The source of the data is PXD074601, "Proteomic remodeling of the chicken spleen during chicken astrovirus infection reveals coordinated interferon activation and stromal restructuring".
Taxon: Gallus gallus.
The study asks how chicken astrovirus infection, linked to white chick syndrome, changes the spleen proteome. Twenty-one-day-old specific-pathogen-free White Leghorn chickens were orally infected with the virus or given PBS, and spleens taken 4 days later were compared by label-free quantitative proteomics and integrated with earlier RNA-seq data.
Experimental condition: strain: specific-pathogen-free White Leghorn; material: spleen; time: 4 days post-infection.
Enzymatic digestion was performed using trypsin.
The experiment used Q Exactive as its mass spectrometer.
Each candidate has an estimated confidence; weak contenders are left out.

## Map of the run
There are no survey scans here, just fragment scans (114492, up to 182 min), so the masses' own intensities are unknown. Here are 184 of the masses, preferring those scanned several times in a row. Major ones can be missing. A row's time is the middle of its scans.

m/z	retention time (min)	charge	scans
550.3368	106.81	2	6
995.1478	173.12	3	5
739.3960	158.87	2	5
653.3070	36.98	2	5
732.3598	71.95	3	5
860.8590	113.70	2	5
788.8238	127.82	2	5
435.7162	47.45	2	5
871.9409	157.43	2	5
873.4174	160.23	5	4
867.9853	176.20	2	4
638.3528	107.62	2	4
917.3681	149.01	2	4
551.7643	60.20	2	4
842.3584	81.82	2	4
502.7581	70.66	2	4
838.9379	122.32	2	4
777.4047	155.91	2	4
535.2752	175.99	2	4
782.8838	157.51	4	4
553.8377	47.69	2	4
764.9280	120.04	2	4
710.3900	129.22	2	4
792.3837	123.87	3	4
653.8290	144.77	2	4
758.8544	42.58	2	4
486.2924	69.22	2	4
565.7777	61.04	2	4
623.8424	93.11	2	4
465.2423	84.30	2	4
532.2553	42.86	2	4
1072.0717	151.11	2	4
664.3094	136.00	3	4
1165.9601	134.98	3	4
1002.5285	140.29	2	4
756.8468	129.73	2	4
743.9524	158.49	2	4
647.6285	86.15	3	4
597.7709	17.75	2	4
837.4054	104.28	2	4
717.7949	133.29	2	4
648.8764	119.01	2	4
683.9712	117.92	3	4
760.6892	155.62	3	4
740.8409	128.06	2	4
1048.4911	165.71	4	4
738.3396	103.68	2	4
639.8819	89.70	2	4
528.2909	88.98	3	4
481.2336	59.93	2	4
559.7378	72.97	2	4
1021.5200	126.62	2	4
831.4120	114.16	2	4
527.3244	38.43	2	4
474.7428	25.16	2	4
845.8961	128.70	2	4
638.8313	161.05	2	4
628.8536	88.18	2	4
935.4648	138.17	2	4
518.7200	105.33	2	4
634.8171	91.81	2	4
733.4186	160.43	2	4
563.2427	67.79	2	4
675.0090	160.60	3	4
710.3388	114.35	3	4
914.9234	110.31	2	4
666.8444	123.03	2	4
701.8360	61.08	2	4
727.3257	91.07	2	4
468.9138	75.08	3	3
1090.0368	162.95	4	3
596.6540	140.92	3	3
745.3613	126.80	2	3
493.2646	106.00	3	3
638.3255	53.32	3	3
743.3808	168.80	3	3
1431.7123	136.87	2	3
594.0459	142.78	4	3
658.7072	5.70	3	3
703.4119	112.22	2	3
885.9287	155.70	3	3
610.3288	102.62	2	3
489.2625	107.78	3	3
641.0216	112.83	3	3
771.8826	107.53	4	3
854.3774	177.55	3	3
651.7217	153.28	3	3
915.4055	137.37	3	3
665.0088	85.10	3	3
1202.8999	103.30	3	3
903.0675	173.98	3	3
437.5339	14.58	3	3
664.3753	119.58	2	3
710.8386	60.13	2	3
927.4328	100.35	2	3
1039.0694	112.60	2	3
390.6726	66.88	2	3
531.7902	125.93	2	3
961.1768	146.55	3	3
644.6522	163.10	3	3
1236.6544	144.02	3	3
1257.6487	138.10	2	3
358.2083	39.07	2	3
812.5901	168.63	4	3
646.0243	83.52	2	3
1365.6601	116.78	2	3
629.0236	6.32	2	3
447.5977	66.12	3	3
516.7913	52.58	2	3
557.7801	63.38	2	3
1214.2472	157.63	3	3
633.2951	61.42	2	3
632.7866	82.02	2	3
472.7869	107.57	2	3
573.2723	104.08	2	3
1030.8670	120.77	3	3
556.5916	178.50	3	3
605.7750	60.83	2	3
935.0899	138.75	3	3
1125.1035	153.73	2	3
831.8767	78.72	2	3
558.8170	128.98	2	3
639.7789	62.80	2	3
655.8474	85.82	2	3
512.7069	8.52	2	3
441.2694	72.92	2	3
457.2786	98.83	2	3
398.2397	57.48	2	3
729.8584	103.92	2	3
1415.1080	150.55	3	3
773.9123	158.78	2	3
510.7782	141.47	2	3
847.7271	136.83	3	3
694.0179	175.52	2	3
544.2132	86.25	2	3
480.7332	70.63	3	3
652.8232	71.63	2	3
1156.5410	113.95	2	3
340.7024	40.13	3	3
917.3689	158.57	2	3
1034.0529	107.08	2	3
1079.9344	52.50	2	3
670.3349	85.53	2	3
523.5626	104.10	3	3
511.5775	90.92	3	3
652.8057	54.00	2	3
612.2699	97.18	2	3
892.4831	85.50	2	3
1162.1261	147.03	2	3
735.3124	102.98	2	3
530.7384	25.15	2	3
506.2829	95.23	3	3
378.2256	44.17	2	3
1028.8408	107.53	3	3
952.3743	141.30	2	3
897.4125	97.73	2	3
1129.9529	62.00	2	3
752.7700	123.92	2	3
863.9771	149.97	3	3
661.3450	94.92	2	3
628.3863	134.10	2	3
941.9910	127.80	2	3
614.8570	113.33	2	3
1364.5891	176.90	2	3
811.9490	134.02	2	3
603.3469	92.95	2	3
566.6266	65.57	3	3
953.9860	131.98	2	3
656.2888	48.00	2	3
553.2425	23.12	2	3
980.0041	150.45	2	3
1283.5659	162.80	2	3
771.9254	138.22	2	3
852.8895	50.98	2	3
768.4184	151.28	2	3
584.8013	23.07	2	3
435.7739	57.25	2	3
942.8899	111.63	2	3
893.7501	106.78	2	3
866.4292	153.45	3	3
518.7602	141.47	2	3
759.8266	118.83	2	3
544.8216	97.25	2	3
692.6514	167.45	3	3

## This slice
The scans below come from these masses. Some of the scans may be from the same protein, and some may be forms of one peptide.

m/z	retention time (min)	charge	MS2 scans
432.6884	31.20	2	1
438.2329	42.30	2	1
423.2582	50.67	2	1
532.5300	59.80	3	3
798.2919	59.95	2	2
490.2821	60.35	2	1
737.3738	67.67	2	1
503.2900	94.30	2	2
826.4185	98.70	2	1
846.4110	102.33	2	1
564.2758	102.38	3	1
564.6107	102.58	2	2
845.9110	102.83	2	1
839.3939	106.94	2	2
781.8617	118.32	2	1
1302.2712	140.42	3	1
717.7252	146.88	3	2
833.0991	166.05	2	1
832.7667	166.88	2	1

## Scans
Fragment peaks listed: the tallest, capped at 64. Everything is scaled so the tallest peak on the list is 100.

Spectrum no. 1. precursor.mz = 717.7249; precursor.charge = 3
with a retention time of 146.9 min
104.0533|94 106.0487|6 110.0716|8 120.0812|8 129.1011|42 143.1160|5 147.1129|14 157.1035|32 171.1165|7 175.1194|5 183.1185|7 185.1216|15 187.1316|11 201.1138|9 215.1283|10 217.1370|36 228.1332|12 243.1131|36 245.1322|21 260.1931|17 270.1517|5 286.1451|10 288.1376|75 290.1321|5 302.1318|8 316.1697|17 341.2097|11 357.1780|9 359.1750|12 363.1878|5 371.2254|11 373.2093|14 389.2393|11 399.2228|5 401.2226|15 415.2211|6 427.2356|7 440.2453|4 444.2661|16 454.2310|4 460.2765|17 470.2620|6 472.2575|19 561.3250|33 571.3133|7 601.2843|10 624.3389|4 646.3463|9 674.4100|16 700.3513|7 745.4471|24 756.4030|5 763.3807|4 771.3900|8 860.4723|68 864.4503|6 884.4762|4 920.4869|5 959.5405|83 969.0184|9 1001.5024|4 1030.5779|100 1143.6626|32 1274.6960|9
Likeliest peptide: LTPSLQHFILHSIAMVSEK (0.90)
From: CHM, Rab escort protein 1 (CHM, A0A8V0YYT2)
Peaks accounted for: immonium M = 104.0533; y1-18 = 129.1011; y1 = 147.1129; a4 = 371.2254; y17^3 = 646.3463; y17^2 = 969.0184; immonium F = 120.0812; immonium H = 110.0716; y8 = 864.4503; y13^2 = 756.4030; b4 = 399.2228; y3 = 363.1878; y16^2 = 920.4869; b8-17^2 = 454.2310; y9 = 1001.5024

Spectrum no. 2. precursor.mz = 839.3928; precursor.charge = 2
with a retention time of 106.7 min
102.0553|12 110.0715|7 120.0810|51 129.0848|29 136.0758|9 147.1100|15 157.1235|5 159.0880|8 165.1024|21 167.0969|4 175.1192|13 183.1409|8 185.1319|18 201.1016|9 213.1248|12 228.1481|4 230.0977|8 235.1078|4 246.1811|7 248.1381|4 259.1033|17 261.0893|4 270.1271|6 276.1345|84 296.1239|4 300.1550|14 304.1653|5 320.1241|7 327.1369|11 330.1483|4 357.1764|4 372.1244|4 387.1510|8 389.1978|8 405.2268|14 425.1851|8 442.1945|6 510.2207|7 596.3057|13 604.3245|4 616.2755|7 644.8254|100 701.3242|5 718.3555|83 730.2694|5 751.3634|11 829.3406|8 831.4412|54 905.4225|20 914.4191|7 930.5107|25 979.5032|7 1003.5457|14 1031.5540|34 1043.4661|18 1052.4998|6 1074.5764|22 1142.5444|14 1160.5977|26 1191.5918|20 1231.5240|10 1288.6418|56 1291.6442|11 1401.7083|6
Likeliest peptide: GAEEMETVIPTDVMR (0.99)
From: Protein/nucleic acid deglycase DJ-1 (PARK7, Q8UW59)
Peaks accounted for: y6 = 718.3555; y7 = 831.4412; y9 = 1031.5540; y10 = 1160.5977; y8 = 930.5107; y3 = 405.2268; y1 = 175.1192; immonium E = 102.0553; y11 = 1291.6442; b4 = 387.1510; b8-18 = 829.3406; b7-18 = 730.2694; y6-17 = 701.3242

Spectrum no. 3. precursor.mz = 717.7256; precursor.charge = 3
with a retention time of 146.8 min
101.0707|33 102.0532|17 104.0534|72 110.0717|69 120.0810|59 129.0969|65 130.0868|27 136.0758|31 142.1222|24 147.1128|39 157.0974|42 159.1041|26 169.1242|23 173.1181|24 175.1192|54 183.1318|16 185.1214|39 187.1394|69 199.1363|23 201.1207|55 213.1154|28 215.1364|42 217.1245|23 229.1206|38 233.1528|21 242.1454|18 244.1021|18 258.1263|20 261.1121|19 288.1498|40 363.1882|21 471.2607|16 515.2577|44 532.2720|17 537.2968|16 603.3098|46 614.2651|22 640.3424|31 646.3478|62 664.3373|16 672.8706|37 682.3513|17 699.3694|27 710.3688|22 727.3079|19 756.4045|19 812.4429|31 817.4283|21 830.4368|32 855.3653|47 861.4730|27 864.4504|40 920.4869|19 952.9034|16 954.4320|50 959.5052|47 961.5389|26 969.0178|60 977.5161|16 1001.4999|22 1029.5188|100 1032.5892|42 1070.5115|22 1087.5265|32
Same precursor as scan 1 and at about the same time. Recurring here: that scan's y1, y3, y8, y9, y13^2, y16^2, y17^2 and y17^3.
Likeliest peptide: LTPSLQHFILHSIAMVSEK (0.90)
From: CHM, Rab escort protein 1 (CHM, A0A8V0YYT2)
Peaks accounted for: immonium M = 104.0534; immonium H = 110.0717; y17^3 = 646.3478; y17^2 = 969.0178; immonium F = 120.0810; b2 = 215.1364; y8 = 864.4504; y5-18^2 = 288.1498; y1 = 147.1128; immonium Q = 101.0707; y1-17 = 130.0868; y9 = 1001.4999; y3 = 363.1882; y16^2 = 920.4869; y13^2 = 756.4045; y6 = 664.3373

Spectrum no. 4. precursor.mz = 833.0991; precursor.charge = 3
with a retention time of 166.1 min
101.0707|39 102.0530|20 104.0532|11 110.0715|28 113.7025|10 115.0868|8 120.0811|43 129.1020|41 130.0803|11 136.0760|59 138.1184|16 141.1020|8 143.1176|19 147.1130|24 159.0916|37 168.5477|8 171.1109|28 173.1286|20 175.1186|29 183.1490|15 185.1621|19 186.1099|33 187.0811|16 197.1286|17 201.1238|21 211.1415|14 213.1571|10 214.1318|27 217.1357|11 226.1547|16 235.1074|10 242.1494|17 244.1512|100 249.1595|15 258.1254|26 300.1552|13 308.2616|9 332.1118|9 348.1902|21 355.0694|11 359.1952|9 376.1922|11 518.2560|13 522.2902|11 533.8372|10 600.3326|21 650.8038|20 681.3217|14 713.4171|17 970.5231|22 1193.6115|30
Likeliest peptide: IGEYVQLHGGMDLIEQLLQDPK selected as M+1 (0.90)
From: histidine--tRNA ligase (HARS1, A0A8V0YJZ5)
Peaks accounted for: immonium Y = 136.0760; y1-18 = 129.1020; immonium Q = 101.0707; immonium H = 110.0715; b2 = 171.1109; y1 = 147.1130; y8 = 970.5231; y5 = 600.3326; b12^2 = 650.8038; a2 = 143.1176; y6 = 713.4171; y2-18 = 226.1547; b3 = 300.1552; immonium M = 104.0532; y3 = 359.1952

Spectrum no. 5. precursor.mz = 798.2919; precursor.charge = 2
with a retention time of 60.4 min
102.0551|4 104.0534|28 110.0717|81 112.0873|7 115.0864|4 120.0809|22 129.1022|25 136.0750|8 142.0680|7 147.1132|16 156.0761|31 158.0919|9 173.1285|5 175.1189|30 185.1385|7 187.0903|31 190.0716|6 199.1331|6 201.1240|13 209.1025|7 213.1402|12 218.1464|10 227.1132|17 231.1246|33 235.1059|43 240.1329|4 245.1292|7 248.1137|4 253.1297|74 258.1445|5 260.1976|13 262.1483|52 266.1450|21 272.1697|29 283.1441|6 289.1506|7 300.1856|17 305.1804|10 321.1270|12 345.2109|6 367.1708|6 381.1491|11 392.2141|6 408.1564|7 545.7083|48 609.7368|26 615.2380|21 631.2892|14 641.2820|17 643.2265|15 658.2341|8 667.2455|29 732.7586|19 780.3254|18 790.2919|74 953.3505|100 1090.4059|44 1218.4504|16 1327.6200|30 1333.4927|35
Likeliest peptide: MMN(+0.98)GAHYC(+45.99)YSESR (0.99)
From: Protein/nucleic acid deglycase DJ-1 (PARK7, Q8UW59)
Peaks accounted for: y7 = 953.3505; immonium H = 110.0717; y6 = 790.2919; y2 = 262.1483; y8^2 = 545.7083; y8 = 1090.4059; y11 = 1333.4927; y1 = 175.1189; y11^2 = 667.2455; immonium M = 104.0534; y10^2 = 609.7368; a6 = 615.2380; y12^2 = 732.7586; y5 = 641.2820; y10 = 1218.4504; b6 = 643.2265; N(+0.98)GAH internal = 381.1491; y1-17 = 158.0919; y11-18^2 = 658.2341; immonium Y = 136.0750; AH internal = 209.1025; y2-17 = 245.1292; immonium R-17 = 112.0873; immonium E = 102.0551

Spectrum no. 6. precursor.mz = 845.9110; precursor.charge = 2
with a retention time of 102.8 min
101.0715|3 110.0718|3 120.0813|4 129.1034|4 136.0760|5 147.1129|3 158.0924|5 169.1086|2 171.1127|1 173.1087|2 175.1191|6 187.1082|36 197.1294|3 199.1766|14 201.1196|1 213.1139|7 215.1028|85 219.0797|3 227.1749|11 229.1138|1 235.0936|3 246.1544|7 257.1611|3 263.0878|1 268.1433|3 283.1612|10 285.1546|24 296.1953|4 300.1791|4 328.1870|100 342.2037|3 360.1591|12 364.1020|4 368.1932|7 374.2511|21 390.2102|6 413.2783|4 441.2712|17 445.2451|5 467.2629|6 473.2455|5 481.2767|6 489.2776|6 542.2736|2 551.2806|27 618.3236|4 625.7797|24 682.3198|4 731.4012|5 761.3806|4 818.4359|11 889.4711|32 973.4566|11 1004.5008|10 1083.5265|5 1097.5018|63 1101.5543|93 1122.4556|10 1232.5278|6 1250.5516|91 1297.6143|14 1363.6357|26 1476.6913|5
Likeliest peptide: DVLIC(+45.99)PDASLEDARK (0.99)
From: Protein/nucleic acid deglycase DJ-1 (PARK7, Q8UW59)
Peaks accounted for: b3 = 328.1870; y10 = 1101.5543; y11 = 1250.5516; b2 = 215.1028; a2 = 187.1082; y8 = 889.4711; y10^2 = 551.2806; y12 = 1363.6357; y11^2 = 625.7797; y3 = 374.2511; b4 = 441.2712; LI internal = 227.1749; y7 = 818.4359; y9 = 1004.5008; y4 = 489.2776; y6 = 731.4012; y8^2 = 445.2451; y5 = 618.3236; y1-18 = 129.1034; y12^2 = 682.3198; a4 = 413.2783; y1 = 147.1129; IC(+45.99)-28 internal = 235.0936; y10-18^2 = 542.2736; IC(+45.99) internal = 263.0878

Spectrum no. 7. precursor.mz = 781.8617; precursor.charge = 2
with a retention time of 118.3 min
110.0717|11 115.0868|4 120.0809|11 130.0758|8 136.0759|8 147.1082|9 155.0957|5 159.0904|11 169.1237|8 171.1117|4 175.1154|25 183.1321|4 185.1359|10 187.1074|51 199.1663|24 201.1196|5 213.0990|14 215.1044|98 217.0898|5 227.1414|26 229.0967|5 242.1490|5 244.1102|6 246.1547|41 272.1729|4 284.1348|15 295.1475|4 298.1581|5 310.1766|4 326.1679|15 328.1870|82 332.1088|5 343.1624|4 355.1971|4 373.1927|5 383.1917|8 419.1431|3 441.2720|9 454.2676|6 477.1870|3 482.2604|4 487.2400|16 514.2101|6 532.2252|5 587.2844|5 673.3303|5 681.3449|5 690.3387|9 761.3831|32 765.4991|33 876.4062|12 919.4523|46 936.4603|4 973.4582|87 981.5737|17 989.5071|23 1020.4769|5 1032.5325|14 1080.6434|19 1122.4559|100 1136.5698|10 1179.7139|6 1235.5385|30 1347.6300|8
Compared with scan 6, this peptide measures about 128.10 Da lighter. Shared peaks include scan 6's b2, b3 and b4. Shifted by that mass: scan 6's y3 to 246.1547 (y2 here), y7 to 690.3387 (y6 here), y8 to 761.3831 (y7 here), y9 to 876.4062 (y8 here), y10 to 973.4582 (y9 here).
Likeliest peptide: DVLIC(+45.99)PDASLEDAR (0.99)
From: Protein/nucleic acid deglycase DJ-1 (PARK7, Q8UW59)
Peaks accounted for: y10 = 1122.4559; b2 = 215.1044; y9 = 973.4582; b3 = 328.1870; a2 = 187.1074; y2 = 246.1547; y7 = 761.3831; y11 = 1235.5385; y9^2 = 487.2400; y8 = 876.4062; b4 = 441.2720; y6 = 690.3387; b3-18 = 310.1766
Probable co-eluting peptide: SEDSLIPEEEFLR, charge 2, m/z 782.38; its peaks: b3 = 332.1088; b4 = 419.1431; b5 = 532.2252; y7 = 919.4523; y8 = 1032.5325

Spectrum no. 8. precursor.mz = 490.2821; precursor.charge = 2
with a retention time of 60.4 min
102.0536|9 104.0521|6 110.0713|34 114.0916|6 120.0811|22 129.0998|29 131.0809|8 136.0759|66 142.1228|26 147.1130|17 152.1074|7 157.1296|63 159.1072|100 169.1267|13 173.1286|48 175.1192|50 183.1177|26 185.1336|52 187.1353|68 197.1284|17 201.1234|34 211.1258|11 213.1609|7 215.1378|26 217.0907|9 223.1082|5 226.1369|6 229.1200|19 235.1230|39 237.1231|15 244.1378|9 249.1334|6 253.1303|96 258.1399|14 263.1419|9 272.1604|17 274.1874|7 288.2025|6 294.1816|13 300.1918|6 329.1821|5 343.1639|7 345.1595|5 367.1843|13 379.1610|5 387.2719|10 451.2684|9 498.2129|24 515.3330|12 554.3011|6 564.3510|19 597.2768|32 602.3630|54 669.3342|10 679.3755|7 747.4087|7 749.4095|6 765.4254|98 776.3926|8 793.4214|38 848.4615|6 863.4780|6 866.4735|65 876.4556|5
Likeliest peptide: ITYSQIVR (0.99)
From: CHM, Rab escort protein 1 (CHM, A0A8V0YYT2)
Peaks accounted for: y6 = 765.4254; immonium Y = 136.0759; y7 = 866.4735; y5 = 602.3630; y1 = 175.1192; b2 = 215.1378; b2-18 = 197.1284; y4 = 515.3330; y3 = 387.2719; y2 = 274.1874; y6-18 = 747.4087; y7-18 = 848.4615; SQI internal = 329.1821; YSQ internal = 379.1610

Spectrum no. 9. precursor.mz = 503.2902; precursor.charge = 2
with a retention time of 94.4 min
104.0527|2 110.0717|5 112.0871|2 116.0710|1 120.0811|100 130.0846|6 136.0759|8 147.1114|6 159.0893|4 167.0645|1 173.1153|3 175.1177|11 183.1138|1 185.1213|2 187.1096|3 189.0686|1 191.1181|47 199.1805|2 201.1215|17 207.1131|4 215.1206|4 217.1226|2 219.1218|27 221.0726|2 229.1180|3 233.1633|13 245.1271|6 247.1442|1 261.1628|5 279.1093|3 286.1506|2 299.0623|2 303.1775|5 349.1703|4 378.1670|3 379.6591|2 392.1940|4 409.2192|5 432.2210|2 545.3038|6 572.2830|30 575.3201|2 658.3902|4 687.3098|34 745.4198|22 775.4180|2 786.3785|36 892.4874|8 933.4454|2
Likeliest peptide: IFSILEQR (0.99)
From: histidine--tRNA ligase (HARS1, A0A8V0YJZ5)
Peaks accounted for: immonium F = 120.0811; y6 = 745.4198; a2 = 233.1633; y1 = 175.1177; y7 = 892.4874; y4 = 545.3038; b2 = 261.1628; y2 = 303.1775; y5 = 658.3902; immonium R-17 = 112.0871; y3 = 432.2210; y2-17 = 286.1506

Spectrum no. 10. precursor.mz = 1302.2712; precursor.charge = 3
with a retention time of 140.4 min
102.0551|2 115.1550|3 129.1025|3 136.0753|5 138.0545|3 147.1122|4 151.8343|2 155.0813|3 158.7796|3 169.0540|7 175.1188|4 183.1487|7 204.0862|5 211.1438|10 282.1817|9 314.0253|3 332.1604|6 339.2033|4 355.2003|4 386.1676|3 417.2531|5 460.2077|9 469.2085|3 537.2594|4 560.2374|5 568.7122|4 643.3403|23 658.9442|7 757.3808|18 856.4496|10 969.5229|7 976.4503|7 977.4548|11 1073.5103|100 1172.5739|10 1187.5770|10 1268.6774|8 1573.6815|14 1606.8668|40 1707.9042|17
Likeliest peptide: LPAYGASVAEEVAEEPEKEC(+45.99)SPLESAVPGAENLESEK (0.60)
From: CHM, Rab escort protein 1 (CHM, A0A8V0YYT2), if the peptide is right
Peaks accounted for: y10 = 1073.5103; y29^2 = 1573.6815; b12 = 1187.5770; y11 = 1172.5739; b2 = 211.1438; b3 = 282.1817; a2 = 183.1487; y9 = 976.4503; PAY internal = 332.1604; immonium Y = 136.0753; y1 = 147.1122; y10^2 = 537.2594; PG internal = 155.0813; y1-18 = 129.1025; immonium E = 102.0551

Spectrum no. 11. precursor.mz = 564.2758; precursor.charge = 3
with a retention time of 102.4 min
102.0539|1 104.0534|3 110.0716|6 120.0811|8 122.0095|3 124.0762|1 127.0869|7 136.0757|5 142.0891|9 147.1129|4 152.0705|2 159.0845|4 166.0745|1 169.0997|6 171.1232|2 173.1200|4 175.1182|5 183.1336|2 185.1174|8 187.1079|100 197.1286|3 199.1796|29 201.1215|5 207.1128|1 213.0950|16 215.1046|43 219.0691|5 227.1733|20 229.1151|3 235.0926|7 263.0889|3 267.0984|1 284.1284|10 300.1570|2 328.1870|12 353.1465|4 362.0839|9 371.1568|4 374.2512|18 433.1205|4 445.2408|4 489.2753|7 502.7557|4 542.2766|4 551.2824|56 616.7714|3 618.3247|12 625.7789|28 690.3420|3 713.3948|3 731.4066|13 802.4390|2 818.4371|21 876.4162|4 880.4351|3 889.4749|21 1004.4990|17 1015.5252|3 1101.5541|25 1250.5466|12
The same neutral mass as scan 6, at another charge and at about the same time. Shared peaks include scan 6's y7, y8, y8^2, y9, y10, y10^2, y11 and y11^2.
Likeliest peptide: DVLIC(+45.99)PDASLEDARK (0.99)
From: Protein/nucleic acid deglycase DJ-1 (PARK7, Q8UW59)
Peaks accounted for: a2 = 187.1079; y10^2 = 551.2824; b2 = 215.1046; LI-28 internal = 199.1796; y11^2 = 625.7789; y10 = 1101.5541; y8 = 889.4749; y7 = 818.4371; LI internal = 227.1733; y3 = 374.2512; y9 = 1004.4990; y6 = 731.4066; y5 = 618.3247; b3 = 328.1870; y11 = 1250.5466; C(+45.99)PD internal = 362.0839; IC(+45.99)-28 internal = 235.0926; y4 = 489.2753; SL internal = 201.1215; y10-18^2 = 542.2766; C(+45.99)PDA internal = 433.1205; PDAS internal = 371.1568; y1 = 147.1129; y8^2 = 445.2408; y9^2 = 502.7557; y11-18^2 = 616.7714; y6-18 = 713.3948; IC(+45.99) internal = 263.0889; immonium E = 102.0539

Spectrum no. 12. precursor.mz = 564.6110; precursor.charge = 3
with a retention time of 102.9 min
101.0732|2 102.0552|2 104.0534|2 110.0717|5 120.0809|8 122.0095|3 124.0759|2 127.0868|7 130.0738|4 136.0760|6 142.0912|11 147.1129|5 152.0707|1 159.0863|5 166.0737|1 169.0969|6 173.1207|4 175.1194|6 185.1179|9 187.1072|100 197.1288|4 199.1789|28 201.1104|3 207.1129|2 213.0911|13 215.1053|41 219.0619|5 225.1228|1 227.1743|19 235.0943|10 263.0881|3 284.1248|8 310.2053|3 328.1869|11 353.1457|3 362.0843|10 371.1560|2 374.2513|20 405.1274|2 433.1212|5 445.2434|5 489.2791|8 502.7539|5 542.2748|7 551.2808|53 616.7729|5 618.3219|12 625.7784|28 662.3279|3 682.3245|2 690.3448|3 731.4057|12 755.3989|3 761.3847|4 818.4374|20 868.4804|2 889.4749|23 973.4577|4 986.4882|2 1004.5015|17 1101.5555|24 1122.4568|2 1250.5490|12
Likeliest peptide: DVLIC(+45.99)PDASLEDARK selected as M+1 (0.99)
From: Protein/nucleic acid deglycase DJ-1 (PARK7, Q8UW59)
Peaks accounted for: a2 = 187.1072; y10^2 = 551.2808; b2 = 215.1053; y11^2 = 625.7784; LI-28 internal = 199.1789; y10 = 1101.5555; y8 = 889.4749; y7 = 818.4374; y3 = 374.2513; LI internal = 227.1743; y9 = 1004.5015; y5 = 618.3219; y11 = 1250.5490; y6 = 731.4057; b3 = 328.1869; C(+45.99)PD internal = 362.0843; IC(+45.99)-28 internal = 235.0943; PDA internal = 284.1248; y4 = 489.2791; y10-18^2 = 542.2748; y9^2 = 502.7539; y11-18^2 = 616.7729; y8^2 = 445.2434; y1 = 147.1129; C(+45.99)PDA internal = 433.1212; IC(+45.99) internal = 263.0881; y9-18 = 986.4882; PDAS internal = 371.1560; y12^2 = 682.3245; immonium E = 102.0552

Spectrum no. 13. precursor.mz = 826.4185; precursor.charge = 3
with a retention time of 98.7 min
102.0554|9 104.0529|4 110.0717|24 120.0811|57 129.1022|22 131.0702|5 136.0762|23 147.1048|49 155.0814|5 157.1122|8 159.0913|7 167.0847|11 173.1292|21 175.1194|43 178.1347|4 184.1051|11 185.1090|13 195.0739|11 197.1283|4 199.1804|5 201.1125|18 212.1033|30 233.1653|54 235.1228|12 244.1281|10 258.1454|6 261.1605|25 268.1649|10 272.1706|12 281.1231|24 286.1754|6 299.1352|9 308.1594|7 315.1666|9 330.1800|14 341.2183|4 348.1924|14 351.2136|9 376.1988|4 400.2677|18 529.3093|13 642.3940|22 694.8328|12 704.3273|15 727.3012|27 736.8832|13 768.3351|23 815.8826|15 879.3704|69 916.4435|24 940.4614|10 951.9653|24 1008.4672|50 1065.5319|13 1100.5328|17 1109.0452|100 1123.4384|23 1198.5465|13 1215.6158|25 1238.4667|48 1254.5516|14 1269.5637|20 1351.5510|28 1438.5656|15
Likeliest peptide: LFSLNAETEKETEDEVLEKPR (0.99)
From: CHM, Rab escort protein 1 (CHM, A0A8V0YYT2)
Peaks accounted for: y19^2 = 1109.0452; immonium F = 120.0811; a2 = 233.1653; y1 = 175.1194; y10 = 1215.6158; b2 = 261.1605; y16^2 = 951.9653; y15^2 = 916.4435; y5 = 642.3940; y3 = 400.2677; y19-17^2 = 1100.5328; b3 = 348.1924; b3-18 = 330.1800; y18^2 = 1065.5319; y4 = 529.3093; y12^2 = 736.8832; y2 = 272.1706; SLN internal = 315.1666; immonium E = 102.0554

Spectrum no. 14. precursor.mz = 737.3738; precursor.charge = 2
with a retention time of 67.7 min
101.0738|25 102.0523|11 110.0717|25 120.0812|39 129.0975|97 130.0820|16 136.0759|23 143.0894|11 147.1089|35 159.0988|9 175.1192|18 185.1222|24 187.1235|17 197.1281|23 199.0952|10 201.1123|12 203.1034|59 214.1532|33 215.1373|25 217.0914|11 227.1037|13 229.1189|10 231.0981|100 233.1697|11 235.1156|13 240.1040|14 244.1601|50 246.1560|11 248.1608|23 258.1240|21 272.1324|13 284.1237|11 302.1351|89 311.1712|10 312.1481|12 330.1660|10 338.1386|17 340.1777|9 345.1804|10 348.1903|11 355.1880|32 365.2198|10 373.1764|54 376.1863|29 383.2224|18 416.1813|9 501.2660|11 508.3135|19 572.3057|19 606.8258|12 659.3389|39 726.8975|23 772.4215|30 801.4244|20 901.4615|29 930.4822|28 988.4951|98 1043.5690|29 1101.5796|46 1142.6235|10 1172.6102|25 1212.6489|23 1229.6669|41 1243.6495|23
Likeliest peptide: TEAALSEISAQEPK (0.99)
From: CHM, Rab escort protein 1 (CHM, A0A8V0YYT2)
Peaks accounted for: b2 = 231.0981; y9 = 988.4951; b3 = 302.1351; a2 = 203.1034; b4 = 373.1764; y10 = 1101.5796; y6 = 659.3389; y7 = 772.4215; y8 = 901.4615; y11 = 1172.6102; y12 = 1243.6495; y5 = 572.3057; y4 = 501.2660; b3-18 = 284.1237; LSE internal = 330.1660; SAQE internal = 416.1813

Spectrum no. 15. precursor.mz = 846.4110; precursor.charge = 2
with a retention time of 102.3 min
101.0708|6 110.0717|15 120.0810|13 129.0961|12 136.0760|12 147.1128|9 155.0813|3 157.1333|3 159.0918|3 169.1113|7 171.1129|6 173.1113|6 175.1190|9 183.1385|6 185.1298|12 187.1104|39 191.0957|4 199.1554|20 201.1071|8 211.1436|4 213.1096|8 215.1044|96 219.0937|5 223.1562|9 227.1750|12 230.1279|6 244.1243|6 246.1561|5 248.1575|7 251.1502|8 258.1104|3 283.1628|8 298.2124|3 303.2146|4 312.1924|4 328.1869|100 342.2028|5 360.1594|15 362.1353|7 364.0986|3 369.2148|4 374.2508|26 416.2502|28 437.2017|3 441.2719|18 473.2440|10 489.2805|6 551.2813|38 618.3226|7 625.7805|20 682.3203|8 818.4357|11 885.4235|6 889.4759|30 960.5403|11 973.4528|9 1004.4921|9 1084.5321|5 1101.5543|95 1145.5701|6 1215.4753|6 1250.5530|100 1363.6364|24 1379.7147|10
Likeliest peptide: DVLIC(+45.99)PDASLEDARK selected as M+1 (0.99)
From: Protein/nucleic acid deglycase DJ-1 (PARK7, Q8UW59)
Peaks accounted for: y11 = 1250.5530; b3 = 328.1869; b2 = 215.1044; y10 = 1101.5543; a2 = 187.1104; y10^2 = 551.2813; y8 = 889.4759; y3 = 374.2508; y12 = 1363.6364; y11^2 = 625.7805; b4 = 441.2719; LI internal = 227.1750; y7 = 818.4357; y1 = 147.1128; y12^2 = 682.3203; y5 = 618.3226; y4 = 489.2805; y10-17 = 1084.5321; y2 = 303.2146

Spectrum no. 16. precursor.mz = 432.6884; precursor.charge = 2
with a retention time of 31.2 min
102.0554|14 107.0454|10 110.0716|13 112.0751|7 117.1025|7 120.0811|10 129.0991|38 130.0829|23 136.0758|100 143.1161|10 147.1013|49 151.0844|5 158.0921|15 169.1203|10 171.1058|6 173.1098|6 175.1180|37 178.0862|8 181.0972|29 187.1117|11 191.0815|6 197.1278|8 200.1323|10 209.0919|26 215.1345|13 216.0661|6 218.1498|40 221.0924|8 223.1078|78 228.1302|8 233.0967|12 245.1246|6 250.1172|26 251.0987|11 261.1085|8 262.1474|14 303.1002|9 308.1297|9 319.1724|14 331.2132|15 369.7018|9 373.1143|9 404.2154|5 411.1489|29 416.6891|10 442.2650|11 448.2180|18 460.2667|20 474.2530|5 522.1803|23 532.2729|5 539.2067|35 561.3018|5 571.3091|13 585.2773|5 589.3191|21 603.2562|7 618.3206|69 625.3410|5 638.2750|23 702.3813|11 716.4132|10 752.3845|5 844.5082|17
Likeliest peptide: EPVQC(+45.99)SR (0.99)
From: Protein/nucleic acid deglycase DJ-1 (PARK7, Q8UW59)
Peaks accounted for: y1 = 175.1180; y4 = 539.2067; y3 = 411.1489; b2-18 = 209.0919; y4-17 = 522.1803; y5 = 638.2750; y1-17 = 158.0921; a1 = 102.0554; y2 = 262.1474; y2-17 = 245.1246

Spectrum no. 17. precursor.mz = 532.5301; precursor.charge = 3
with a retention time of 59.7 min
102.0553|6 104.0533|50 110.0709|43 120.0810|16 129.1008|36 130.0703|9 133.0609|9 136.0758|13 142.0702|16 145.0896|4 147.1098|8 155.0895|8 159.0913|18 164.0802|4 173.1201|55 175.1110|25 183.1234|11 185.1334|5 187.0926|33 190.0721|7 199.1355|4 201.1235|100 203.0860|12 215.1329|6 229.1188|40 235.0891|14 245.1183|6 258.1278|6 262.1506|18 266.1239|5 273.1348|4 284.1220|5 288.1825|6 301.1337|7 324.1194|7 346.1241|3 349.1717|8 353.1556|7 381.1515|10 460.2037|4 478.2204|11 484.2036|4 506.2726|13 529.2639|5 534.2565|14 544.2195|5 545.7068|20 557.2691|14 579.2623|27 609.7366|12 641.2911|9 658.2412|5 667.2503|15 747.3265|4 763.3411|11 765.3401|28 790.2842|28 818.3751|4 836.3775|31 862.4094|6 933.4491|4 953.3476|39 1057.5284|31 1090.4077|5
The same neutral mass as scan 5, at another charge. The peaks in common include that scan's y2, y5, y6, y7, y8, y8^2, y10^2 and y11^2.
Likeliest peptide: MMN(+0.98)GAHYC(+45.99)YSESR (0.90)
From: Protein/nucleic acid deglycase DJ-1 (PARK7, Q8UW59)
Peaks accounted for: immonium M = 104.0533; immonium H = 110.0709; y7 = 953.3476; y3-18^2 = 187.0926; y6 = 790.2842; y8^2 = 545.7068; y2 = 262.1506; y11^2 = 667.2503; immonium Y = 136.0758; y10^2 = 609.7366; y4 = 478.2204; N(+0.98)GAH internal = 381.1515; y5 = 641.2911; immonium E = 102.0553; y8 = 1090.4077; GAH internal = 266.1239; y11-18^2 = 658.2412

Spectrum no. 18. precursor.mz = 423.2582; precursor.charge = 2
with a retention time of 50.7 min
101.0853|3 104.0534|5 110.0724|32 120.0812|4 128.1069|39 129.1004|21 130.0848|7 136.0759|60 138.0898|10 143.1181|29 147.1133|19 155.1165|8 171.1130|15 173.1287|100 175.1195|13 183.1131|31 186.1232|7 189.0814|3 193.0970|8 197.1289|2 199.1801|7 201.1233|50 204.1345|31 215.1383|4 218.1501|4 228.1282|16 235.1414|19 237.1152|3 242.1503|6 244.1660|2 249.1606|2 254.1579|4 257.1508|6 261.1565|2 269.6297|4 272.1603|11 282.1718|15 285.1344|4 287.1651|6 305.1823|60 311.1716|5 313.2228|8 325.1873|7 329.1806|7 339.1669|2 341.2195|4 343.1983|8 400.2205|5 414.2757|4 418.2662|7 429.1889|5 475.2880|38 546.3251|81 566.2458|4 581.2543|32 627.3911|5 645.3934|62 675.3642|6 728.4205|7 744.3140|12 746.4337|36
Likeliest peptide: VTVAGLTGK (0.99)
From: Protein/nucleic acid deglycase DJ-1 (PARK7, Q8UW59)
Peaks accounted for: a2 = 173.1287; y6 = 546.3251; y7 = 645.3934; y3 = 305.1823; b2 = 201.1233; y5 = 475.2880; y2 = 204.1345; b2-18 = 183.1131; VA-28 internal = 143.1181; y1 = 147.1133; VA internal = 171.1130; TVA internal = 272.1603; AGLT internal = 343.1983; y4 = 418.2662; y1-17 = 130.0848; y2-18 = 186.1232; TVAG internal = 329.1806; AGL internal = 242.1503; VAGL internal = 341.2195; LT internal = 215.1383; LT-18 internal = 197.1289

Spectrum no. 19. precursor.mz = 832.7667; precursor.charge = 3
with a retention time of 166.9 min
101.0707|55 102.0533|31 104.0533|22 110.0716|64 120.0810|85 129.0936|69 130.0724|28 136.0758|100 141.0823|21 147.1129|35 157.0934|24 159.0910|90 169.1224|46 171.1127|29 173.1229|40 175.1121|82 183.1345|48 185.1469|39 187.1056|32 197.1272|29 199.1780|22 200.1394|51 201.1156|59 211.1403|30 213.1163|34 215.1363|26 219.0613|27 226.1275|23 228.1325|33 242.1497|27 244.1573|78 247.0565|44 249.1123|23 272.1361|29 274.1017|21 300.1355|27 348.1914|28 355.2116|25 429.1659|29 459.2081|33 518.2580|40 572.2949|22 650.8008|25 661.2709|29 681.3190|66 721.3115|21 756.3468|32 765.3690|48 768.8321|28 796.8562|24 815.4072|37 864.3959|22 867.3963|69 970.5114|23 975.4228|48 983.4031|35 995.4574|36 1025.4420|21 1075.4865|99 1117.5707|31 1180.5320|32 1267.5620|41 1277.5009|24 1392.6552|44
Likeliest peptide: IGEYVQLHGGMDLIEQLLQDPK (0.35)
From: histidine--tRNA ligase (HARS1, A0A8V0YJZ5), if the peptide is right
Peaks accounted for: immonium Y = 136.0758; immonium H = 110.0716; immonium Q = 101.0707; y1 = 147.1129; b2 = 171.1127; b12^2 = 650.8008; y8 = 970.5114; immonium M = 104.0533

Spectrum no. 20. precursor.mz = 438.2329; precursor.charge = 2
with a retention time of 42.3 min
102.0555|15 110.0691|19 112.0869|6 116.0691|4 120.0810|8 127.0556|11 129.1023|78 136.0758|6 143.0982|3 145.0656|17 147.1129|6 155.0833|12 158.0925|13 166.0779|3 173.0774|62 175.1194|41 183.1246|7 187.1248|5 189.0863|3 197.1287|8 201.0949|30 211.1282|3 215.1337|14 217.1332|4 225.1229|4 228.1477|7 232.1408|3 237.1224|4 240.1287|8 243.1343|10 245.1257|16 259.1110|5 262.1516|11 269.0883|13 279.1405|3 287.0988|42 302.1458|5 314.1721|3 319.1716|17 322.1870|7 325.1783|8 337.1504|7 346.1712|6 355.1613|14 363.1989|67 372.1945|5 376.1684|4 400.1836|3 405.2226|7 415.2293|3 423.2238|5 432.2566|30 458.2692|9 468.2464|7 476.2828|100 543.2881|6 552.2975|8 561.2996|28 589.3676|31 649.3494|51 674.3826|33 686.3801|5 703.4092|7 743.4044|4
Likeliest peptide: DGNILTSR (0.99)
From: Protein/nucleic acid deglycase DJ-1 (PARK7, Q8UW59)
Peaks accounted for: y4 = 476.2828; y3 = 363.1989; b3 = 287.0988; y1 = 175.1194; y5 = 589.3676; y2-17 = 245.1257; y1-17 = 158.0925; b3-18 = 269.0883; y2 = 262.1516; y4-18 = 458.2692; y6 = 703.4092; y3-17 = 346.1712; immonium R-17 = 112.0869; y6-17 = 686.3801; y7-17 = 743.4044; b4 = 400.1836

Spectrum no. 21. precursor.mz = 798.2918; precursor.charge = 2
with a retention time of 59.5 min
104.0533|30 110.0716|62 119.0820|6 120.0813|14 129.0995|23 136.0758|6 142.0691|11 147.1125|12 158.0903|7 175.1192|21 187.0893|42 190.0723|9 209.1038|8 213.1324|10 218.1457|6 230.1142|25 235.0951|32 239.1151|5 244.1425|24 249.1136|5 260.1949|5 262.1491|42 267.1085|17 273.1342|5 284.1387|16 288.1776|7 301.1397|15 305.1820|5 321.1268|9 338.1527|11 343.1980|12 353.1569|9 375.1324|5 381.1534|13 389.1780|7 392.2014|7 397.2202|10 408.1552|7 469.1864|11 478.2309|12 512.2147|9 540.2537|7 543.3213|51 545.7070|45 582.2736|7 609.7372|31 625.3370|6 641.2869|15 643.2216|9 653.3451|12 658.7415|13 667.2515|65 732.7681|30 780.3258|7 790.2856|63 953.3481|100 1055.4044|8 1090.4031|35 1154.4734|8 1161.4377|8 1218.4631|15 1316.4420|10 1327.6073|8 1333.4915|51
Same precursor as scan 5. Recurring here: that scan's y7, y8, y8^2, y10, y10^2, y11, y11^2 and y12^2.
Likeliest peptide: MMN(+0.98)GAHYC(+45.99)YSESR (0.99)
From: Protein/nucleic acid deglycase DJ-1 (PARK7, Q8UW59)
Peaks accounted for: y7 = 953.3481; y11^2 = 667.2515; y6 = 790.2856; immonium H = 110.0716; y11 = 1333.4915; y8^2 = 545.7070; y2 = 262.1491; y8 = 1090.4031; a2 = 235.0951; y10^2 = 609.7372; y12^2 = 732.7681; immonium M = 104.0533; y2-18 = 244.1425; y1 = 175.1192; y5 = 641.2869; y10 = 1218.4631; N(+0.98)GAH internal = 381.1534; y11-17^2 = 658.7415; y4 = 478.2309; AH internal = 209.1038; y9 = 1161.4377; y1-17 = 158.0903; immonium Y = 136.0758; MN(+0.98)GA internal = 375.1324

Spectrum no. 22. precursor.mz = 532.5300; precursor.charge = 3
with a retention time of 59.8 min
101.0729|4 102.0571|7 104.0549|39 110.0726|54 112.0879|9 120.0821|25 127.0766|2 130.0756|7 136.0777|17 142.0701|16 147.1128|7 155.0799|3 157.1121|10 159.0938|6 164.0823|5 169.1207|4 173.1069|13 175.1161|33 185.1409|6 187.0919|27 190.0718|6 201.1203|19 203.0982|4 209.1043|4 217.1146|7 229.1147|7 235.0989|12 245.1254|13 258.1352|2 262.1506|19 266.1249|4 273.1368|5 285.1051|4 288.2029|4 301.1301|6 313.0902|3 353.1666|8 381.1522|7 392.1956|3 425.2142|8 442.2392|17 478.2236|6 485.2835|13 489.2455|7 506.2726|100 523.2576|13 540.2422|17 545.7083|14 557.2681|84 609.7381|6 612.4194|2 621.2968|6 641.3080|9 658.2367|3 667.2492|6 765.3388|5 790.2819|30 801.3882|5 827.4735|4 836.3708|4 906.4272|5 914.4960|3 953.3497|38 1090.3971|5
The same precursor as scan 17 and at about the same time. Recurring here: scan 17's y2, y4, y6, y7, y8, y8^2, y10^2 and y11^2.
Likeliest peptide: MMN(+0.98)GAHYC(+45.99)YSESR (0.90)
From: Protein/nucleic acid deglycase DJ-1 (PARK7, Q8UW59)
Peaks accounted for: immonium H = 110.0726; immonium M = 104.0549; y7 = 953.3497; y1 = 175.1161; y6 = 790.2819; y3-18^2 = 187.0919; y2 = 262.1506; immonium Y = 136.0777; y8^2 = 545.7083; y2-17 = 245.1254; immonium R-17 = 112.0879; N(+0.98)GAH internal = 381.1522; y10^2 = 609.7381; y11^2 = 667.2492; y4 = 478.2236; y8 = 1090.3971; GAH internal = 266.1249; y11-18^2 = 658.2367

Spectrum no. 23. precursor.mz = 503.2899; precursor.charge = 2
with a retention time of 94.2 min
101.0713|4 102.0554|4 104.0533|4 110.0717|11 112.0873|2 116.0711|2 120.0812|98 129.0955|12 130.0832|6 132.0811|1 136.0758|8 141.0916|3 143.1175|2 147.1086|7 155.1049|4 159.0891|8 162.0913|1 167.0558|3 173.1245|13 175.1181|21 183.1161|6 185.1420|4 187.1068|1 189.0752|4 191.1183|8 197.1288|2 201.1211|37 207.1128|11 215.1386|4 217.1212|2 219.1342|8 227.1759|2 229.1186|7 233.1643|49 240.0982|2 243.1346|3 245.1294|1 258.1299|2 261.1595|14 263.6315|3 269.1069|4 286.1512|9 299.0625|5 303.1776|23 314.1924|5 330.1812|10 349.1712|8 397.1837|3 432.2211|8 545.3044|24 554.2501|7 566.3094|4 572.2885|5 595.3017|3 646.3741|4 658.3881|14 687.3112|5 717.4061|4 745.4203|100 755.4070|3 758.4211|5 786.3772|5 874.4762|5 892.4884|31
Same precursor as scan 9 and at about the same time. The peaks in common include scan 9's b2, y1, y2, y3, y4, y5, y6 and y7.
Likeliest peptide: IFSILEQR (0.99)
From: histidine--tRNA ligase (HARS1, A0A8V0YJZ5)
Peaks accounted for: y6 = 745.4203; immonium F = 120.0812; a2 = 233.1643; y7 = 892.4884; y4 = 545.3044; y2 = 303.1776; y1 = 175.1181; y5 = 658.3881; b2 = 261.1595; b3-18 = 330.1812; y2-17 = 286.1512; y3 = 432.2211; y7-18 = 874.4762; immonium E = 102.0554; immonium Q = 101.0713; LE-28 internal = 215.1386; LE internal = 243.1346; IL internal = 227.1759; immonium R-17 = 112.0873

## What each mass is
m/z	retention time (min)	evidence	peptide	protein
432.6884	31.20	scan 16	EPVQC(+45.99)SR	PARK7
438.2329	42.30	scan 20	DGNILTSR	PARK7
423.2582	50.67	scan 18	VTVAGLTGK	PARK7
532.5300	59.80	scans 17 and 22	MMN(+0.98)GAHYC(+45.99)YSESR	PARK7
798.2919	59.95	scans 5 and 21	MMN(+0.98)GAHYC(+45.99)YSESR	PARK7
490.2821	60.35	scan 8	ITYSQIVR	CHM
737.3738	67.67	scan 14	TEAALSEISAQEPK	CHM
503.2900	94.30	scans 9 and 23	IFSILEQR	HARS1
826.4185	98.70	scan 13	LFSLNAETEKETEDEVLEKPR	CHM
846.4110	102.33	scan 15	DVLIC(+45.99)PDASLEDARK selected as M+1	PARK7
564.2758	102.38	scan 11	DVLIC(+45.99)PDASLEDARK	PARK7
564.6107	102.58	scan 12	DVLIC(+45.99)PDASLEDARK selected as M+1	PARK7
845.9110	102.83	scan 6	DVLIC(+45.99)PDASLEDARK	PARK7
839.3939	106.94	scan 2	GAEEMETVIPTDVMR	PARK7
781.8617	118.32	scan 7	DVLIC(+45.99)PDASLEDAR	PARK7
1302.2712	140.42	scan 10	LPAYGASVAEEVAEEPEKEC(+45.99)SPLESAVPGAENLESEK (uncertain)	CHM, if the peptide is right
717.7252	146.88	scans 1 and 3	LTPSLQHFILHSIAMVSEK	CHM
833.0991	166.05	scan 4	IGEYVQLHGGMDLIEQLLQDPK selected as M+1	HARS1
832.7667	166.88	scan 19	IGEYVQLHGGMDLIEQLLQDPK (only a guess)	HARS1, if the peptide is right

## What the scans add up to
- Scans 1, 3, 8, 13 and 14: 4 peptides of CHM, Rab escort protein 1 (CHM, A0A8V0YYT2). These scans cover residues 196-209, 211-218, 325-343 and 523-543 of its 685 residues. Scan 10 may belong here too.
- Scans 2, 5, 6, 7, 11, 12, 15, 16, 17, 18, 20, 21 and 22: 7 peptides of Protein/nucleic acid deglycase DJ-1 (PARK7, Q8UW59). These scans cover residues 13-27, 33-63, 133-145 and 149-156 of its 189 residues.
- Scans 4, 9 and 23: 2 peptides of histidine--tRNA ligase (HARS1, A0A8V0YJZ5). These scans cover residues 263-284 and 385-392 of its 501 residues. Scan 19 may belong here too.